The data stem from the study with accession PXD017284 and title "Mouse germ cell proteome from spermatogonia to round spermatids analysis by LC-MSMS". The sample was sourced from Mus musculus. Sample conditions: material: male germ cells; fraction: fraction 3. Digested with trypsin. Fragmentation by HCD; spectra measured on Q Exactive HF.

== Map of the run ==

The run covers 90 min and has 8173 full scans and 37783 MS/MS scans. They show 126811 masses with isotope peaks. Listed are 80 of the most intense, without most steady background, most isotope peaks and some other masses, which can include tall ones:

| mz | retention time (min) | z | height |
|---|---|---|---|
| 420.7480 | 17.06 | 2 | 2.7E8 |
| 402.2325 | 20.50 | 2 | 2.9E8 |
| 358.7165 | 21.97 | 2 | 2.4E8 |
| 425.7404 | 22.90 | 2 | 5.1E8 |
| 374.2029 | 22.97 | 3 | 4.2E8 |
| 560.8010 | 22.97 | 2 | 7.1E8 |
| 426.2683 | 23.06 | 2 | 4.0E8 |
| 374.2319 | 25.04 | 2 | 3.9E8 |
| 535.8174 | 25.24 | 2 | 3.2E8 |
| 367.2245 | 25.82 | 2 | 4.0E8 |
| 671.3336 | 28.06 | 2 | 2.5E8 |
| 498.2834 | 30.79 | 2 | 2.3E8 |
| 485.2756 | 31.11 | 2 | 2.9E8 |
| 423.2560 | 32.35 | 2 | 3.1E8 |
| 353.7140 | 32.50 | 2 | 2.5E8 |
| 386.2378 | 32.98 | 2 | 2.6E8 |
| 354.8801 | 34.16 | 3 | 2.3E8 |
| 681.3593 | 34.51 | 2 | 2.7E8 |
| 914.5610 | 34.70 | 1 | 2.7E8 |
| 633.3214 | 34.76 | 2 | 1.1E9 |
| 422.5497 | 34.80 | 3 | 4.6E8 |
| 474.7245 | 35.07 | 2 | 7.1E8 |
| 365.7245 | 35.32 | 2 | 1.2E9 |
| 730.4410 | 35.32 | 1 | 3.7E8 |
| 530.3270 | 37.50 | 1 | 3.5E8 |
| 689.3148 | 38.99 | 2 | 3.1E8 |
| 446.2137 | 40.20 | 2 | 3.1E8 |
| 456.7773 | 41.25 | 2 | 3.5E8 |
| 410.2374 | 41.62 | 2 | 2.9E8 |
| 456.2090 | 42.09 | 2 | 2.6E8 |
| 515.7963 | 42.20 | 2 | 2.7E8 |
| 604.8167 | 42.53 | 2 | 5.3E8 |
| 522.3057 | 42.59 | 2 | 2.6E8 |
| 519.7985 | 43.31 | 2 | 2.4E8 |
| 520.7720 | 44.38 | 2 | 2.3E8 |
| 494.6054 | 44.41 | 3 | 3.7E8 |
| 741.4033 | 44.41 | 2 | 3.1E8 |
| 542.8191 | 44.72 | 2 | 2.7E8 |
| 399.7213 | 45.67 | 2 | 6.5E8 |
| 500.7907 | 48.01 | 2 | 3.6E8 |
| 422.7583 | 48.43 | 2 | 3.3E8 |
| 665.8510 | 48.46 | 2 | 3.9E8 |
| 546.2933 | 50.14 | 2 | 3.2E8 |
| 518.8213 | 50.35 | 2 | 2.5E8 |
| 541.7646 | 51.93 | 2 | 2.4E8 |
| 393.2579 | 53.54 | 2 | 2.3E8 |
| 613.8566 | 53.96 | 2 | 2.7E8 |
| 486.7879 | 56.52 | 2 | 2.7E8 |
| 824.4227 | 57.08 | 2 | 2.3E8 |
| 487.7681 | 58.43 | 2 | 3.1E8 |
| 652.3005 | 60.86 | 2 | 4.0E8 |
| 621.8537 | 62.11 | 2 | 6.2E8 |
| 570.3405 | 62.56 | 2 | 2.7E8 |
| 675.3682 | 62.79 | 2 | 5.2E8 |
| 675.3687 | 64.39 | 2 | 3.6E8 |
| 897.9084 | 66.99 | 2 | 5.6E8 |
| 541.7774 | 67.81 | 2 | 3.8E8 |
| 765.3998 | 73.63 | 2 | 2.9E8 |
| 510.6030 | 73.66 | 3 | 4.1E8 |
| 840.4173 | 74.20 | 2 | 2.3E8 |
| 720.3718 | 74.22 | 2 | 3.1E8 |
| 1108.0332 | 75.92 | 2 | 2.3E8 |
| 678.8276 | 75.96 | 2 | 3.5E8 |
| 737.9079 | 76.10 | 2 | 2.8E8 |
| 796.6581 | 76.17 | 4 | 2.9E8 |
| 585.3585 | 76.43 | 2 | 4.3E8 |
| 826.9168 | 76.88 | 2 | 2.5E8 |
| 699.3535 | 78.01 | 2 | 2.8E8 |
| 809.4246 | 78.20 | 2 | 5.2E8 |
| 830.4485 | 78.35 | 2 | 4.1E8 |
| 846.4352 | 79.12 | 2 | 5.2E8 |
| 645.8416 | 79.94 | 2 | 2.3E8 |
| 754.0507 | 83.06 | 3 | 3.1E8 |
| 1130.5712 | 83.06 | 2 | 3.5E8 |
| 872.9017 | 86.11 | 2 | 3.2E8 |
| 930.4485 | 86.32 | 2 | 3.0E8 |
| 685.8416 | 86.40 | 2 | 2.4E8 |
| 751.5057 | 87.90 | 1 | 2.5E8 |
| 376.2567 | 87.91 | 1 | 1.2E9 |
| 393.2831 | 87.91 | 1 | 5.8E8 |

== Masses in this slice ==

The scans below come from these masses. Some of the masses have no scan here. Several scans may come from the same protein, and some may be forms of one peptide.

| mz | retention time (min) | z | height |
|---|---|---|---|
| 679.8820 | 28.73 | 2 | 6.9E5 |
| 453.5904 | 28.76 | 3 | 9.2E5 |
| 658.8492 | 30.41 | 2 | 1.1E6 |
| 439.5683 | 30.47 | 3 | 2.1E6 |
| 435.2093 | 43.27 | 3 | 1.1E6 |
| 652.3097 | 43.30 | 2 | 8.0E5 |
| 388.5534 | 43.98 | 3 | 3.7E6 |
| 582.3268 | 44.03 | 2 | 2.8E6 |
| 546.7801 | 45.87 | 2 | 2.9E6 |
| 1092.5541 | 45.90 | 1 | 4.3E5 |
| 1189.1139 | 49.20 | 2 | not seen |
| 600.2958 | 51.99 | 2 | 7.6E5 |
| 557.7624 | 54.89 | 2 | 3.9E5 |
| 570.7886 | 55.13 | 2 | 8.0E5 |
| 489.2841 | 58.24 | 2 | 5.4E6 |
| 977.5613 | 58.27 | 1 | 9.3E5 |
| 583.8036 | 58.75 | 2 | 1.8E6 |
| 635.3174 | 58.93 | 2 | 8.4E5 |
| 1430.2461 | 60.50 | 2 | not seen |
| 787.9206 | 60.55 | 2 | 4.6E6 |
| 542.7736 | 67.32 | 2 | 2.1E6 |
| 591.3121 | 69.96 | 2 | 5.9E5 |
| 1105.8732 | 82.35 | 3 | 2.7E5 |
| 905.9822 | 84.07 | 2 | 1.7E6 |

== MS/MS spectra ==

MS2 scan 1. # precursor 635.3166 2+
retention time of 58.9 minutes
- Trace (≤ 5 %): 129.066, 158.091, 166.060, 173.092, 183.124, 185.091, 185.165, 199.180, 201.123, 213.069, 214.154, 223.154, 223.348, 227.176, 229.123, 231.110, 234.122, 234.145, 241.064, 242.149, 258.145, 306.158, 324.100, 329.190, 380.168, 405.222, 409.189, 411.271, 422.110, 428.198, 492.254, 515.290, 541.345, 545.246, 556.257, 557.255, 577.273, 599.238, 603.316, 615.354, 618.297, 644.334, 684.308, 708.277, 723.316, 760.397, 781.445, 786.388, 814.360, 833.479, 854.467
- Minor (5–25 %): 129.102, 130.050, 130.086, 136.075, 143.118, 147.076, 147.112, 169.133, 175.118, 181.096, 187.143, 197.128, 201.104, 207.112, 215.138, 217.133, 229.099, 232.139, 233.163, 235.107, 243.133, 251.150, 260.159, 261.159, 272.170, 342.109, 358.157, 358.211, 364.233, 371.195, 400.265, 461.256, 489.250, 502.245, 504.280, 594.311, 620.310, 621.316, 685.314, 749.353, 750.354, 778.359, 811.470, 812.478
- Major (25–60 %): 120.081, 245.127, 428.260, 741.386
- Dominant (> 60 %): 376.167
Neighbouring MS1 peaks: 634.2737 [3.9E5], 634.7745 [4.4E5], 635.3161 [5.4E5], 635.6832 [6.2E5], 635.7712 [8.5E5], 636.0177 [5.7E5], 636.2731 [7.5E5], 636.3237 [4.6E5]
Identified fragments: no assignments
Proposed sequence: unknown

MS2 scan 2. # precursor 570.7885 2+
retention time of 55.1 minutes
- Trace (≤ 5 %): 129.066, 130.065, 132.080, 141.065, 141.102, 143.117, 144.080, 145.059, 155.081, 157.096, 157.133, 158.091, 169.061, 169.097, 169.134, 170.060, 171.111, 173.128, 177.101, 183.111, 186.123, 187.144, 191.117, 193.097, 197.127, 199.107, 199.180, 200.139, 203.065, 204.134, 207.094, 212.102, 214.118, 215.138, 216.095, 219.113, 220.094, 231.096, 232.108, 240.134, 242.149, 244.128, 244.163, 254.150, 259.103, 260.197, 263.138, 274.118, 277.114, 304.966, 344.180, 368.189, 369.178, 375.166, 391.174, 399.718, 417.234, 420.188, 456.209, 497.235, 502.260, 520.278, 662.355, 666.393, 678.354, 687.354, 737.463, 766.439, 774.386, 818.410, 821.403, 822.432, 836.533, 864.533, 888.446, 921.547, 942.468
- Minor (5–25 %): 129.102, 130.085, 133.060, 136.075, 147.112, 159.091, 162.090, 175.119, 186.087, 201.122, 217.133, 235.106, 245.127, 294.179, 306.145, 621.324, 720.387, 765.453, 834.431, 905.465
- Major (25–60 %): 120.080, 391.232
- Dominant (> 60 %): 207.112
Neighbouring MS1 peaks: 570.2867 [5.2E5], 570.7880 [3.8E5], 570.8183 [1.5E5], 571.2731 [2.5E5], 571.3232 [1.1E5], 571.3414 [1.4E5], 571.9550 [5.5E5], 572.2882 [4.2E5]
Identified fragments: F immonium = 120.080; y1-H2O = 129.102; y1-NH3 = 130.085; y1 = 147.112; int(AN-CO) = 158.091; int(VT-CO) = 173.128; int(VT-H2O) = 183.111; int(AN) = 186.087; int(NV-CO) = 186.123; int(FA-CO) = 191.117; int(VT) = 201.122; a2 = 207.112; int(NV) = 214.118; int(PF-CO) = 217.133; int(FA) = 219.113; int(TE) = 231.096; b2 = 235.106; int(PF) = 245.127; y2 = 294.179; b3 = 306.145; y3 = 391.232; b4 = 420.188; y4-H2O = 502.260; y4 = 520.278; y5 = 621.324; y6 = 720.387; y7 = 834.431; y8-NH3 = 888.446; y8 = 905.465
Proposed sequence: SFANVTEPFK as its M+1 isotope
Chance of being right: 99%
Other candidates: none in contention
Source protein: Protein-glucosylgalactosylhydroxylysine glucosidase (Pgghg, Q8BP56)

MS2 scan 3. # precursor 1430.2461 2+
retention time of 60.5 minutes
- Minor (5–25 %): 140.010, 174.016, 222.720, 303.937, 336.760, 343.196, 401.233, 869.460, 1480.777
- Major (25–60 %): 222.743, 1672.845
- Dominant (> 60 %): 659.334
Identified fragments: b4 = 343.196; y6 = 659.334; y8 = 869.460; y17 = 1672.845
Proposed sequence: LSAAISEVVSQTPAPSTHAAAPLPGTEQK as its M+1 isotope
Chance of being right: 60%
Other candidates: none in contention
Source protein: Calpastatin (Cast, P51125), if the peptide is right

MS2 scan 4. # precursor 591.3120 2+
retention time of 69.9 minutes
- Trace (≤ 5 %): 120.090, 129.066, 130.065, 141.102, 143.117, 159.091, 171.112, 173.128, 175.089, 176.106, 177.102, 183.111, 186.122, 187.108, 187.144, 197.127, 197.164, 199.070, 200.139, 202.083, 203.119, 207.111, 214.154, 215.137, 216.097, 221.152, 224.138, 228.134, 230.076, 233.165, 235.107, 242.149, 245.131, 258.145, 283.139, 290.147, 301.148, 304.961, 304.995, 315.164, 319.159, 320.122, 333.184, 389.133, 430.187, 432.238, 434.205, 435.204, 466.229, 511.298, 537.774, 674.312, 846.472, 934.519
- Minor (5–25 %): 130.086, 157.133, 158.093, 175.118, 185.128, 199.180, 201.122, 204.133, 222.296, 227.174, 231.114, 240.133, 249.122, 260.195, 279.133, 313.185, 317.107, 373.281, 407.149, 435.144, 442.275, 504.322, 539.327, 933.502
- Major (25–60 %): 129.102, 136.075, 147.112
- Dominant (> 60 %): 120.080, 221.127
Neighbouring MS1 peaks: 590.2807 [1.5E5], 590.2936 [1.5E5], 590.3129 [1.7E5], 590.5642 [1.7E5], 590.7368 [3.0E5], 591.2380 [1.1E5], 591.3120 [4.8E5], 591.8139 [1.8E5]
Identified fragments: F immonium = 120.080; y1-H2O = 129.102; y1-NH3 = 130.086; y1 = 147.112; a2 = 221.127; b2-H2O = 231.114; b2 = 249.122; y2 = 260.195; int(SND) = 317.107; y3 = 373.281; y4 = 504.322; y7 = 846.472; y8 = 933.502
Proposed sequence: TFSNDIMLLK
Chance of being right: 99%
Other candidates: none in contention
Source protein: Granzyme B(G,H) (Gzmb, P04187)

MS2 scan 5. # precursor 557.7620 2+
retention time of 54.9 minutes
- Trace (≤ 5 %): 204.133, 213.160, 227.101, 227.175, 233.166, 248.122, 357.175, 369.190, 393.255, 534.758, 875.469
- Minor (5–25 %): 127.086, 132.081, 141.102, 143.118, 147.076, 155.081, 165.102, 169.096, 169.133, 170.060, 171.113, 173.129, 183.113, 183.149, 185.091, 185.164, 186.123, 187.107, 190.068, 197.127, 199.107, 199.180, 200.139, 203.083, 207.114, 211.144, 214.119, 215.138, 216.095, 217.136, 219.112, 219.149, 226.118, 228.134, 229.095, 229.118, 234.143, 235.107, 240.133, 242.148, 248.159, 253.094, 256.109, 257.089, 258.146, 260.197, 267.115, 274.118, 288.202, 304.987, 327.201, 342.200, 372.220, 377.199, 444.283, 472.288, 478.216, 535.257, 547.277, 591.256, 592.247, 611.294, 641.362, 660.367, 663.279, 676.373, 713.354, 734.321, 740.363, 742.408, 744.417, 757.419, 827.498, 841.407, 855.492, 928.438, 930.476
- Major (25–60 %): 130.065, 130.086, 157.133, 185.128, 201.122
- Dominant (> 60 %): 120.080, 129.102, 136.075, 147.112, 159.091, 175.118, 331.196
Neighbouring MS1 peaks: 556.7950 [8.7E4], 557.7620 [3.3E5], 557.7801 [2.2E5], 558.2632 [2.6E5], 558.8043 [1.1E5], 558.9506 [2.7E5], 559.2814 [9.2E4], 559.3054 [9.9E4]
Identified fragments: y1-H2O = 129.102; y1-NH3 = 130.086; Y immonium = 136.075; y1 = 147.112; W immonium = 159.091; y2 = 248.159; b2-H2O = 256.109; b2 = 274.118; y3 = 377.199; y5 = 611.294; y7 = 841.407; y8 = 928.438
Proposed sequence: WSVMAYETK
Chance of being right: 99%
Other candidates: none in contention
Source protein: Diacylglycerol kinase delta (Dgkd, E9PUQ8)

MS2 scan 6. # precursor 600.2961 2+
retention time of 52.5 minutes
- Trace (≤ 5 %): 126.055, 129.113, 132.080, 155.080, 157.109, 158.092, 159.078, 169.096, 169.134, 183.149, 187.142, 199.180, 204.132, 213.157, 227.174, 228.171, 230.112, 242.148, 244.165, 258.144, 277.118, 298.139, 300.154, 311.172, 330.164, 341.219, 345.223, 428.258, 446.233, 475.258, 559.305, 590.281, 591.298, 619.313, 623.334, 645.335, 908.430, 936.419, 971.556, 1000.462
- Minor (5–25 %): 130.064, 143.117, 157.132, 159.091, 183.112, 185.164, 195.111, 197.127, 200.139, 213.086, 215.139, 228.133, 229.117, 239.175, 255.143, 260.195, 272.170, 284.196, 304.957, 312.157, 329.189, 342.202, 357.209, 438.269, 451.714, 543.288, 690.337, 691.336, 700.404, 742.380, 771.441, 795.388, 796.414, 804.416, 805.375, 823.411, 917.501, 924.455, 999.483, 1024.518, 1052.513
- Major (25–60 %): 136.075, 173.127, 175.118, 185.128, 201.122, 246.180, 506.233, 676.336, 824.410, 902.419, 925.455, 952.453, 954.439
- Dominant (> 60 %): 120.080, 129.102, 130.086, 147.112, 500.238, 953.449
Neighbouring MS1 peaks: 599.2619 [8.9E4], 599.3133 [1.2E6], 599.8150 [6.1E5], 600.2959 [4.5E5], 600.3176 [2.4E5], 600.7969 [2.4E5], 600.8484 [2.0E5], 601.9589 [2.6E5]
Identified fragments: R immonium = 129.113; y1-H2O = 157.109; y1-NH3 = 158.092; a2 = 173.127; y1 = 175.118; b2-H2O = 183.112; b2 = 201.122; y2-NH3 = 255.143; y2 = 272.170; y3 = 329.189; y4 = 428.258; y8^2+ = 451.714; y9^2+ = 500.238; y5 = 559.305; parent-H2O^2+ = 591.298; y6 = 690.337; y7 = 805.375; y8 = 902.419; y9 = 999.483
Proposed sequence: SLPPDMMVGPR
Chance of being right: 99%
Other candidates: none in contention
Source protein: Tyrosine-protein phosphatase non-receptor type 23 (Ptpn23, Q6PB44)

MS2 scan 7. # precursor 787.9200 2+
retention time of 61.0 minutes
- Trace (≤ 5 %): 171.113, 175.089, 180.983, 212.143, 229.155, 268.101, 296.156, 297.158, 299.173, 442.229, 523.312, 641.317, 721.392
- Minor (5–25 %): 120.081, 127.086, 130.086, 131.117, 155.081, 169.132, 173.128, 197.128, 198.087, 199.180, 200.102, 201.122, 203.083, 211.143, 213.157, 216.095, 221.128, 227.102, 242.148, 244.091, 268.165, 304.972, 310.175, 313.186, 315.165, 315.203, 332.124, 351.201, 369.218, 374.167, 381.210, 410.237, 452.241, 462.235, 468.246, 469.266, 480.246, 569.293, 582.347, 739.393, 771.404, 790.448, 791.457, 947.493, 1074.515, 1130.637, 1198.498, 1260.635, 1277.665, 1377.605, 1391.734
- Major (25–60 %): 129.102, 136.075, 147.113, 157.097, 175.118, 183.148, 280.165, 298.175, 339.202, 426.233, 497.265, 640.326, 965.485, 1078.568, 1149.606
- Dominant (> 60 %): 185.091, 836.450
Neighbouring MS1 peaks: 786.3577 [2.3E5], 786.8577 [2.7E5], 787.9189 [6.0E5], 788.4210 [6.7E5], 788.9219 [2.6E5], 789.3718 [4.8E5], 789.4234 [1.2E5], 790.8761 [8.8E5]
Identified fragments: y1-H2O = 129.102; y1-NH3 = 130.086; Y immonium = 136.075; y1 = 147.113; a2 = 157.097; int(PV-CO) = 169.132; int(VA) = 171.113; int(PL-CO) = 183.148; b2 = 185.091; int(PV) = 197.128; int(QA) = 200.102; int(PL) = 211.143; int(EP) = 227.102; int(LQ) = 242.148; int(PVA) = 268.165; b3-H2O = 280.165; b3 = 298.175; y2 = 310.175; int(LQA) = 313.186; int(PLQ) = 339.202; y3 = 381.210; int(PLQA) = 410.237; b4 = 426.233; int(QAIE) = 442.229; y4 = 468.246; b5-NH3 = 480.246; b5 = 497.265; y5 = 569.293; y6 = 640.326; b7-H2O = 721.392; b7 = 739.393; b8 = 836.450; y9-H2O = 947.493; y9 = 965.485; y10 = 1078.568; y11 = 1149.606; y12-NH3 = 1260.635; y12 = 1277.665
Proposed sequence: SPLQAIEPVATSAYK
Chance of being right: 99%
Other candidates: none in contention
Source protein: Cytoplasmic dynein 2 intermediate chain 1 (Dync2i1, Q8C761)

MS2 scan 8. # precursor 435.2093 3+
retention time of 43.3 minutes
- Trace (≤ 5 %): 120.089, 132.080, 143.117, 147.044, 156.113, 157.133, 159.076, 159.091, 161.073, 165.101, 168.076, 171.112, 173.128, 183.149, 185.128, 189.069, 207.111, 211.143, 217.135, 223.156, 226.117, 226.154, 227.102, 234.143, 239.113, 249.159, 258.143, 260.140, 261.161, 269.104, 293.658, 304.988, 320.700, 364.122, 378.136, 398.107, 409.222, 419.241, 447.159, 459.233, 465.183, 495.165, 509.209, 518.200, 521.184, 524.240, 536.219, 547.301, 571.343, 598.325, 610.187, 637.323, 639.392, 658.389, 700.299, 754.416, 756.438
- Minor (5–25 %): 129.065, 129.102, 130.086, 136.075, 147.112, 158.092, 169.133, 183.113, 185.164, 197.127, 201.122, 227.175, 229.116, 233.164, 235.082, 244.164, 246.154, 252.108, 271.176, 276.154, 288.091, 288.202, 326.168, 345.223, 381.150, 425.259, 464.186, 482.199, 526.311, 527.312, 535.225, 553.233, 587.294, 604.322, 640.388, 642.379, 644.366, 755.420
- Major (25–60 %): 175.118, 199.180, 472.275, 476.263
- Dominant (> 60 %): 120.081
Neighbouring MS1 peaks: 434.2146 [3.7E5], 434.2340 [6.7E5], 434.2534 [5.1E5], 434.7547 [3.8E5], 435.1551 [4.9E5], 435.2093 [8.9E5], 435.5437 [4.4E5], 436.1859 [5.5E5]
Identified fragments: F immonium = 120.081; y1-NH3 = 158.092; int(GM-CO) = 161.073; y1 = 175.118; int(GM) = 189.069; b2-NH3 = 235.082; b2 = 252.108; y2-NH3 = 271.176; y2 = 288.202; b3-NH3 = 364.122; b3 = 381.150; y3 = 419.241; y4-NH3 = 459.233; b4-H2O = 464.186; y4 = 476.263; b4 = 482.199; b5-H2O = 535.225; b5 = 553.233; y5-NH3 = 587.294; y5 = 604.322; b6 = 700.299
Proposed sequence: NHETAFQGMLR
Chance of being right: 99%
Other candidates: none in contention
Source protein: Induced myeloid leukemia cell differentiation protein Mcl-1 homolog (Mcl1, P97287)

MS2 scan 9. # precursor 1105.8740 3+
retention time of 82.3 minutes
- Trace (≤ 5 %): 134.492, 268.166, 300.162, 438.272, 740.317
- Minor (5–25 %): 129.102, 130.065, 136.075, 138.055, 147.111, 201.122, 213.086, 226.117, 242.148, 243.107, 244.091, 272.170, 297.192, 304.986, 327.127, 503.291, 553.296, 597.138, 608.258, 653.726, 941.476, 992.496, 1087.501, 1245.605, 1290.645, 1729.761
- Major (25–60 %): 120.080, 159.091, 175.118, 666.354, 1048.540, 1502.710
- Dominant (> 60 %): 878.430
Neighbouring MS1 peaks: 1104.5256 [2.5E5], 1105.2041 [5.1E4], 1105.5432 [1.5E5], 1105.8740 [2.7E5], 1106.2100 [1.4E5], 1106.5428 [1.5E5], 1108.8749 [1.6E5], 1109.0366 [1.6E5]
Identified fragments: Y immonium = 136.075; W immonium = 159.091; y1 = 175.118; int(SL) = 201.122; int(DP) = 213.086; int(PGA) = 226.117; int(LQ) = 242.148; int(NQ) = 243.107; int(QD) = 244.091; int(GLP) = 268.166; int(PDN) = 327.127; int(PGAVL) = 438.272; y5 = 503.291; int(PGAVLD) = 553.296; y6 = 666.354; y8 = 878.430; b9 = 941.476; y10 = 1048.540; y12 = 1290.645; y14 = 1502.710
Proposed sequence: MKEPGAVLDVASAWLQDPDNQGLPDYGSLAR as its M+2 isotope
Chance of being right: 90%
Other candidates: none in contention
Source protein: Peroxisome assembly protein 26 (Pex26, Q8BGI5)

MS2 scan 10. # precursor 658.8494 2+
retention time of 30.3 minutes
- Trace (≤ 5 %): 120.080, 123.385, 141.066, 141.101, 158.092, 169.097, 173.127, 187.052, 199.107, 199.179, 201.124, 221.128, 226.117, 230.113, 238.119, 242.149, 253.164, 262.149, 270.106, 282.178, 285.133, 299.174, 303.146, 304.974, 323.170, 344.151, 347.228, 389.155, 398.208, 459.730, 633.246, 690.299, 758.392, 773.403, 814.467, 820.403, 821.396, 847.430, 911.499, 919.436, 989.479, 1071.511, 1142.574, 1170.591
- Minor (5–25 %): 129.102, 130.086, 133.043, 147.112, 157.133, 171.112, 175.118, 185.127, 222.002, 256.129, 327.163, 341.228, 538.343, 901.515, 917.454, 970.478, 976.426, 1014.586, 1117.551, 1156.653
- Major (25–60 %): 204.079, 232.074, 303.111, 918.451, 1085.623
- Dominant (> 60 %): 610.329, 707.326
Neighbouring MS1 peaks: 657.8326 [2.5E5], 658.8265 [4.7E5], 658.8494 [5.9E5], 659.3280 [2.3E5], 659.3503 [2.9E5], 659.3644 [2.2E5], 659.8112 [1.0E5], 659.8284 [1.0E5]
Identified fragments: y1-H2O = 129.102; y1-NH3 = 130.086; a1 = 133.043; y1 = 147.112; a2 = 204.079; b2 = 232.074; b3 = 303.111; y3 = 347.228; b7 = 758.392; y7 = 814.467; y8 = 901.515; b9 = 970.478; y9 = 1014.586; b10 = 1071.511; y10 = 1085.623; y11 = 1156.653; b11 = 1170.591
Proposed sequence: C[Carbamidomethyl]AALSVRPDTVK
Chance of being right: 99%
Other candidates: none in contention
Source protein: Tyrosine-protein phosphatase non-receptor type 23 (Ptpn23, Q6PB44)

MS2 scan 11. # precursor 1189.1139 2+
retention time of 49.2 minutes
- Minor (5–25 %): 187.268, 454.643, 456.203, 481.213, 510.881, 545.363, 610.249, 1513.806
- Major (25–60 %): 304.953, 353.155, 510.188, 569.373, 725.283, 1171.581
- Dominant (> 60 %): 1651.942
Identified fragments: b3 = 353.155; b4 = 481.213; int(HQED) = 510.188; y5 = 569.373; b5 = 610.249; b6 = 725.283; y15 = 1651.942
Proposed sequence: SQHQEDPNNTSLLTNKPALLR as its M+1 isotope
Chance of being right: 90%
Other candidates: none in contention
Source protein: Nipped-B-like protein (Nipbl, Q6KCD5)

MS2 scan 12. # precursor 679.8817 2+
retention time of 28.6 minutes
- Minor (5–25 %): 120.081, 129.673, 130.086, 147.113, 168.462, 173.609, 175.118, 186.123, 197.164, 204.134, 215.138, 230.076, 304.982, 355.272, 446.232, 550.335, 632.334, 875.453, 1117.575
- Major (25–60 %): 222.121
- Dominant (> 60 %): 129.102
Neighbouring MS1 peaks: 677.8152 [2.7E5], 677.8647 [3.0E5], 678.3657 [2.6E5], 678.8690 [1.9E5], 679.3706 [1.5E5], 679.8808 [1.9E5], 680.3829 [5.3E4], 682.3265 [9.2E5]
Identified fragments: y1-H2O = 129.102; y1-NH3 = 130.086; y1 = 147.113; y2-H2O = 186.123; y2 = 204.134; b3 = 355.272; y4 = 446.232; y6 = 632.334; y9 = 875.453; y11 = 1117.575
Proposed sequence: KLLESGVSVNQGK
Chance of being right: 99%
Other candidates: none in contention
Source protein: Ankyrin repeat and SOCS box protein 9 (Asb9, Q91ZT8)

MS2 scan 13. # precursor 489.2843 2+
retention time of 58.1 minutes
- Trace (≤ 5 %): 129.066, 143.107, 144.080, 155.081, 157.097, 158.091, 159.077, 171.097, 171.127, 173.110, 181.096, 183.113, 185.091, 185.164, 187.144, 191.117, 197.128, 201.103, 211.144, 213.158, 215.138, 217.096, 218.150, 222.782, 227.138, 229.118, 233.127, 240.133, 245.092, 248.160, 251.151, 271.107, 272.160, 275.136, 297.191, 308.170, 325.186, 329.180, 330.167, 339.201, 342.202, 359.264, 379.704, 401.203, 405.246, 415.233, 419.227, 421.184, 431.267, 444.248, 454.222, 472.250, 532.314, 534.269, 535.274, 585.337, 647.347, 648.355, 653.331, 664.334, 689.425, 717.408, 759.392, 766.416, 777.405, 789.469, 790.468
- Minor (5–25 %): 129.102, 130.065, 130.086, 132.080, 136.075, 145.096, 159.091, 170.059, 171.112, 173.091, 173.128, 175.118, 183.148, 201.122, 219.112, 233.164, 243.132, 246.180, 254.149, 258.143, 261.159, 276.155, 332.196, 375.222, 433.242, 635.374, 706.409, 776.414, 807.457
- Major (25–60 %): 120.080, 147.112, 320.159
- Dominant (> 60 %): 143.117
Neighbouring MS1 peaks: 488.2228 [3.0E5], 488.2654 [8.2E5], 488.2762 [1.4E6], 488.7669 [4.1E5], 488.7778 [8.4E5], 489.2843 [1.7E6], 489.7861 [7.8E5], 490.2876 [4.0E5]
Identified fragments: F immonium = 120.080; y1-H2O = 129.102; y1-NH3 = 130.086; a2 = 143.117; int(TA-CO) = 145.096; y1 = 147.112; int(TA-H2O) = 155.081; b2 = 171.112; int(TA) = 173.091; int(IV-CO) = 185.164; int(IT-CO) = 187.144; int(AF-CO) = 191.117; int(IT-H2O) = 197.128; int(VE-CO) = 201.122; int(IV) = 213.158; int(IT) = 215.138; int(AF) = 219.112; int(VE) = 229.118; int(FI-CO) = 233.164; b3-H2O = 254.149; y2-H2O = 258.143; int(FI) = 261.159; b3 = 272.160; y2 = 276.155; int(TAF) = 320.159; b4-H2O = 325.186; int(AFI) = 332.196; int(IVE) = 342.202; y3 = 375.222; int(ITAF) = 433.242; b5-H2O = 472.250; b6-H2O = 585.337; y5 = 635.374; y6 = 706.409; y7 = 807.457
Proposed sequence: GITAFIVEK
Chance of being right: 99%
Other candidates: none in contention
Source protein: Isovaleryl-CoA dehydrogenase, mitochondrial (Ivd, Q9JHI5)

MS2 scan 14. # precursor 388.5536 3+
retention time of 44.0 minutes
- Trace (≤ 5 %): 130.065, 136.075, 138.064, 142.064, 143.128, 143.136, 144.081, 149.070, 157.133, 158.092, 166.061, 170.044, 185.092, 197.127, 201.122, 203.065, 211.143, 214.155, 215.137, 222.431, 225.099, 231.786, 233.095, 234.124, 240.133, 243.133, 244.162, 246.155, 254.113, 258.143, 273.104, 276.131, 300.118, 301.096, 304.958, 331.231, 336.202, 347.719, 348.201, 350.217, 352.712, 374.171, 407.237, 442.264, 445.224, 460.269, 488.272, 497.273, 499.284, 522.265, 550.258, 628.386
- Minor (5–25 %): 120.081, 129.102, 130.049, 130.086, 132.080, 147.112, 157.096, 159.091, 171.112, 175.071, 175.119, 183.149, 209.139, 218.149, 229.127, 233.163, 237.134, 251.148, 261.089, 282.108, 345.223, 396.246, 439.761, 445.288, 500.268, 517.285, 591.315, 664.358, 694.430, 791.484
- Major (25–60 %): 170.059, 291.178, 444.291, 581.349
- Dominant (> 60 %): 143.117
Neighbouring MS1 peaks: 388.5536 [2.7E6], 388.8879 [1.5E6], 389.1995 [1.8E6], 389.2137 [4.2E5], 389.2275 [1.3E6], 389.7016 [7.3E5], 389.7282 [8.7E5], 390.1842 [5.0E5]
Identified fragments: a2 = 143.117; int(SP-CO) = 157.096; y1-NH3 = 158.092; b2 = 171.112; int(DS-CO) = 175.071; y1 = 175.119; int(PL-CO) = 183.149; int(SP) = 185.092; int(DS) = 203.065; int(HV-CO) = 209.139; int(PL) = 211.143; y2-NH3 = 229.127; int(HV) = 237.134; y2 = 246.155; int(LH) = 251.148; a3 = 258.143; int(DSP-H2O) = 282.108; y5^2+ = 291.178; int(DSP) = 300.118; int(HVV) = 336.202; y3 = 345.223; y6^2+ = 347.719; int(PLH) = 348.201; int(LHV) = 350.217; y7^2+ = 396.246; int(HVVA) = 407.237; y8^2+ = 439.761; y4 = 444.291; y9-H2O^2+ = 488.272; y9^2+ = 497.273; y5 = 581.349; y6 = 694.430; y7 = 791.484
Proposed sequence: GLDSPLHVVAR
Chance of being right: 99%
Other candidates: none in contention
Source protein: Ankyrin repeat and SOCS box protein 9 (Asb9, Q91ZT8)

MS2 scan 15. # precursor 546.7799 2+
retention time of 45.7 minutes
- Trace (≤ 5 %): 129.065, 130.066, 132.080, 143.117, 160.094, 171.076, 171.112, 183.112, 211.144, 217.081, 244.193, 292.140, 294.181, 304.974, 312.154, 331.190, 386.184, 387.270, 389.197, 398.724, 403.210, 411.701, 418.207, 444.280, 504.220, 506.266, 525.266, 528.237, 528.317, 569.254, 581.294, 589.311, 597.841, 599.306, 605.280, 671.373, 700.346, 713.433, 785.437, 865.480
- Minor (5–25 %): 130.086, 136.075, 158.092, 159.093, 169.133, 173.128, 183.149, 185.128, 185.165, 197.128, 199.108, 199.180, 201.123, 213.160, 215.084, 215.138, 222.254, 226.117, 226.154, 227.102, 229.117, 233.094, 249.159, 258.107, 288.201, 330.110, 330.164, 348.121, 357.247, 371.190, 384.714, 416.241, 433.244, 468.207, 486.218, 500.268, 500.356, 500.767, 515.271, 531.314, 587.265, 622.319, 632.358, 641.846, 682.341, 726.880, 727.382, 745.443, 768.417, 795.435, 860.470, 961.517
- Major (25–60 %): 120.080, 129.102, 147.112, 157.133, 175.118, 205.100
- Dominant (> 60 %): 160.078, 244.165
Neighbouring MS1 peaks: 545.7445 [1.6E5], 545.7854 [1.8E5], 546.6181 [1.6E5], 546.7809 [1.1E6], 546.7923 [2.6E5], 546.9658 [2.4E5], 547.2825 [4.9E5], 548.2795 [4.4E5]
Identified fragments: y1-H2O = 129.102; y1-NH3 = 130.086; y1 = 147.112; a2 = 205.100; b2-H2O = 215.084; y2-H2O = 226.154; b2 = 233.094; y2 = 244.165; int(TDL-H2O) = 312.154; b3-H2O = 330.110; int(TDL) = 330.164; b3 = 348.121; y3 = 357.247; y4 = 444.280; y5 = 531.314; y6 = 632.358; y7 = 745.443; y8 = 860.470; y9 = 961.517
Proposed sequence: MTDLTSSIPK
Chance of being right: 99%
Other candidates: none in contention
Source protein: Translation initiation factor eIF2B subunit gamma (Eif2b3, B1AUN2)

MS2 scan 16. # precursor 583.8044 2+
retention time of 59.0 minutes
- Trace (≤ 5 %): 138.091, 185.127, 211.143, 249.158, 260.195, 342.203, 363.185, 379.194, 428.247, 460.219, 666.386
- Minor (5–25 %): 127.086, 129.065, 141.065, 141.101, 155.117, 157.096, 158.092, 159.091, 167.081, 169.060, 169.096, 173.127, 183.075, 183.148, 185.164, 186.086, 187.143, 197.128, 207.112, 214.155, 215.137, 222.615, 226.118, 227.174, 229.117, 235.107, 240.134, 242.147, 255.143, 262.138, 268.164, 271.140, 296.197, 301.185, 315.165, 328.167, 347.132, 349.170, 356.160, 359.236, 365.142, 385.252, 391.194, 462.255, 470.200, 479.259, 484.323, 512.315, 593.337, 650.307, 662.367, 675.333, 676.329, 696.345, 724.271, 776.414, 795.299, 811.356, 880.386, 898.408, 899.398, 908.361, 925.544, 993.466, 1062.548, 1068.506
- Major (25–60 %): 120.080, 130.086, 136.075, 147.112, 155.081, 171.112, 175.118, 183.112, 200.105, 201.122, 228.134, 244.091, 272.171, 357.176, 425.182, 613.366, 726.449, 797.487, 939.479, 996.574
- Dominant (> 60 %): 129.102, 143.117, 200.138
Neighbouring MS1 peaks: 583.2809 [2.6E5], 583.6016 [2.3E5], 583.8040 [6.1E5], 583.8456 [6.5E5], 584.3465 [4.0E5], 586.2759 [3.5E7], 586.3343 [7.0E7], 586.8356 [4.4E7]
Identified fragments: y1-H2O = 129.102; y1-NH3 = 130.086; Y immonium = 136.075; y1 = 147.112; a2 = 200.138; b2 = 228.134; y2 = 262.138; int(NSI) = 315.165; int(YNS-H2O) = 347.132; y3 = 349.170; int(YNS) = 365.142; b3 = 391.194; int(NSIL) = 428.247; y4 = 462.255; y6 = 662.367; y7 = 776.414; y8 = 939.479
Proposed sequence: NLYNSILSDK
Chance of being right: 99%
Other candidates: none in contention
Source protein: Nipped-B-like protein (Nipbl, Q6KCD5)

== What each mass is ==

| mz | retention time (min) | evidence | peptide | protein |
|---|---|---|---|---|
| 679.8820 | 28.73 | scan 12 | KLLESGVSVNQGK | Asb9 |
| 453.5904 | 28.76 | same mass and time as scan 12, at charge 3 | KLLESGVSVNQGK | Asb9 |
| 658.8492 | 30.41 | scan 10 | C[Carbamidomethyl]AALSVRPDTVK | Ptpn23 |
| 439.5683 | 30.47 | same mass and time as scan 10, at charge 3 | C[Carbamidomethyl]AALSVRPDTVK | Ptpn23 |
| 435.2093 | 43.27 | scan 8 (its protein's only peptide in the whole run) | NHETAFQGMLR | Mcl1 (rests on one peptide) |
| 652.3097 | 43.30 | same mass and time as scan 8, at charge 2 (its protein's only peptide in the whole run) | NHETAFQGMLR | Mcl1 (rests on one peptide) |
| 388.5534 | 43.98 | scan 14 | GLDSPLHVVAR | Asb9 |
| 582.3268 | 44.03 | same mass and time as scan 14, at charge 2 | GLDSPLHVVAR | Asb9 |
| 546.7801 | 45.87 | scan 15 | MTDLTSSIPK | Eif2b3 |
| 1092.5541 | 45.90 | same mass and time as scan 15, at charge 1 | MTDLTSSIPK | Eif2b3 |
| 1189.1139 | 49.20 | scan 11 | SQHQEDPNNTSLLTNKPALLR as its M+1 isotope | Nipbl |
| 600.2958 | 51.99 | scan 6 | SLPPDMMVGPR | Ptpn23 |
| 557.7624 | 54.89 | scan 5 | WSVMAYETK | Dgkd |
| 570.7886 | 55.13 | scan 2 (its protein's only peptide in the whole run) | SFANVTEPFK as its M+1 isotope | Pgghg (rests on one peptide) |
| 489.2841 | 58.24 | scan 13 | GITAFIVEK | Ivd |
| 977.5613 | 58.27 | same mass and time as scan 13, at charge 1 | GITAFIVEK | Ivd |
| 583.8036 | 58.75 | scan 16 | NLYNSILSDK | Nipbl |
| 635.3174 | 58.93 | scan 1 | no label | - |
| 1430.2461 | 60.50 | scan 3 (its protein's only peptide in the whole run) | LSAAISEVVSQTPAPSTHAAAPLPGTEQK as its M+1 isotope (uncertain) | Cast, if the peptide is right (rests on one peptide) |
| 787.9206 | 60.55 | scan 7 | SPLQAIEPVATSAYK | Dync2i1 |
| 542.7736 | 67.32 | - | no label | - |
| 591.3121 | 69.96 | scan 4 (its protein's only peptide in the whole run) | TFSNDIMLLK | Gzmb (rests on one peptide) |
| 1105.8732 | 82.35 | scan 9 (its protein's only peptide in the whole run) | MKEPGAVLDVASAWLQDPDNQGLPDYGSLAR as its M+2 isotope | Pex26 (rests on one peptide) |
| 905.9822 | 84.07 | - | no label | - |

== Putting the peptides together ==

- Scans 6 and 10: 2 peptides of Tyrosine-protein phosphatase non-receptor type 23 (Ptpn23, Q6PB44). These scans cover residues 425-436 and 750-760 of its 1692 residues.
- Scans 11 and 16: 2 peptides of Nipped-B-like protein (Nipbl, Q6KCD5). These scans cover residues 2116-2136 and 2208-2217 of its 2798 residues.
- Scans 12 and 14: 2 peptides of Ankyrin repeat and SOCS box protein 9 (Asb9, Q91ZT8). These scans cover residues 181-204 of its 290 residues.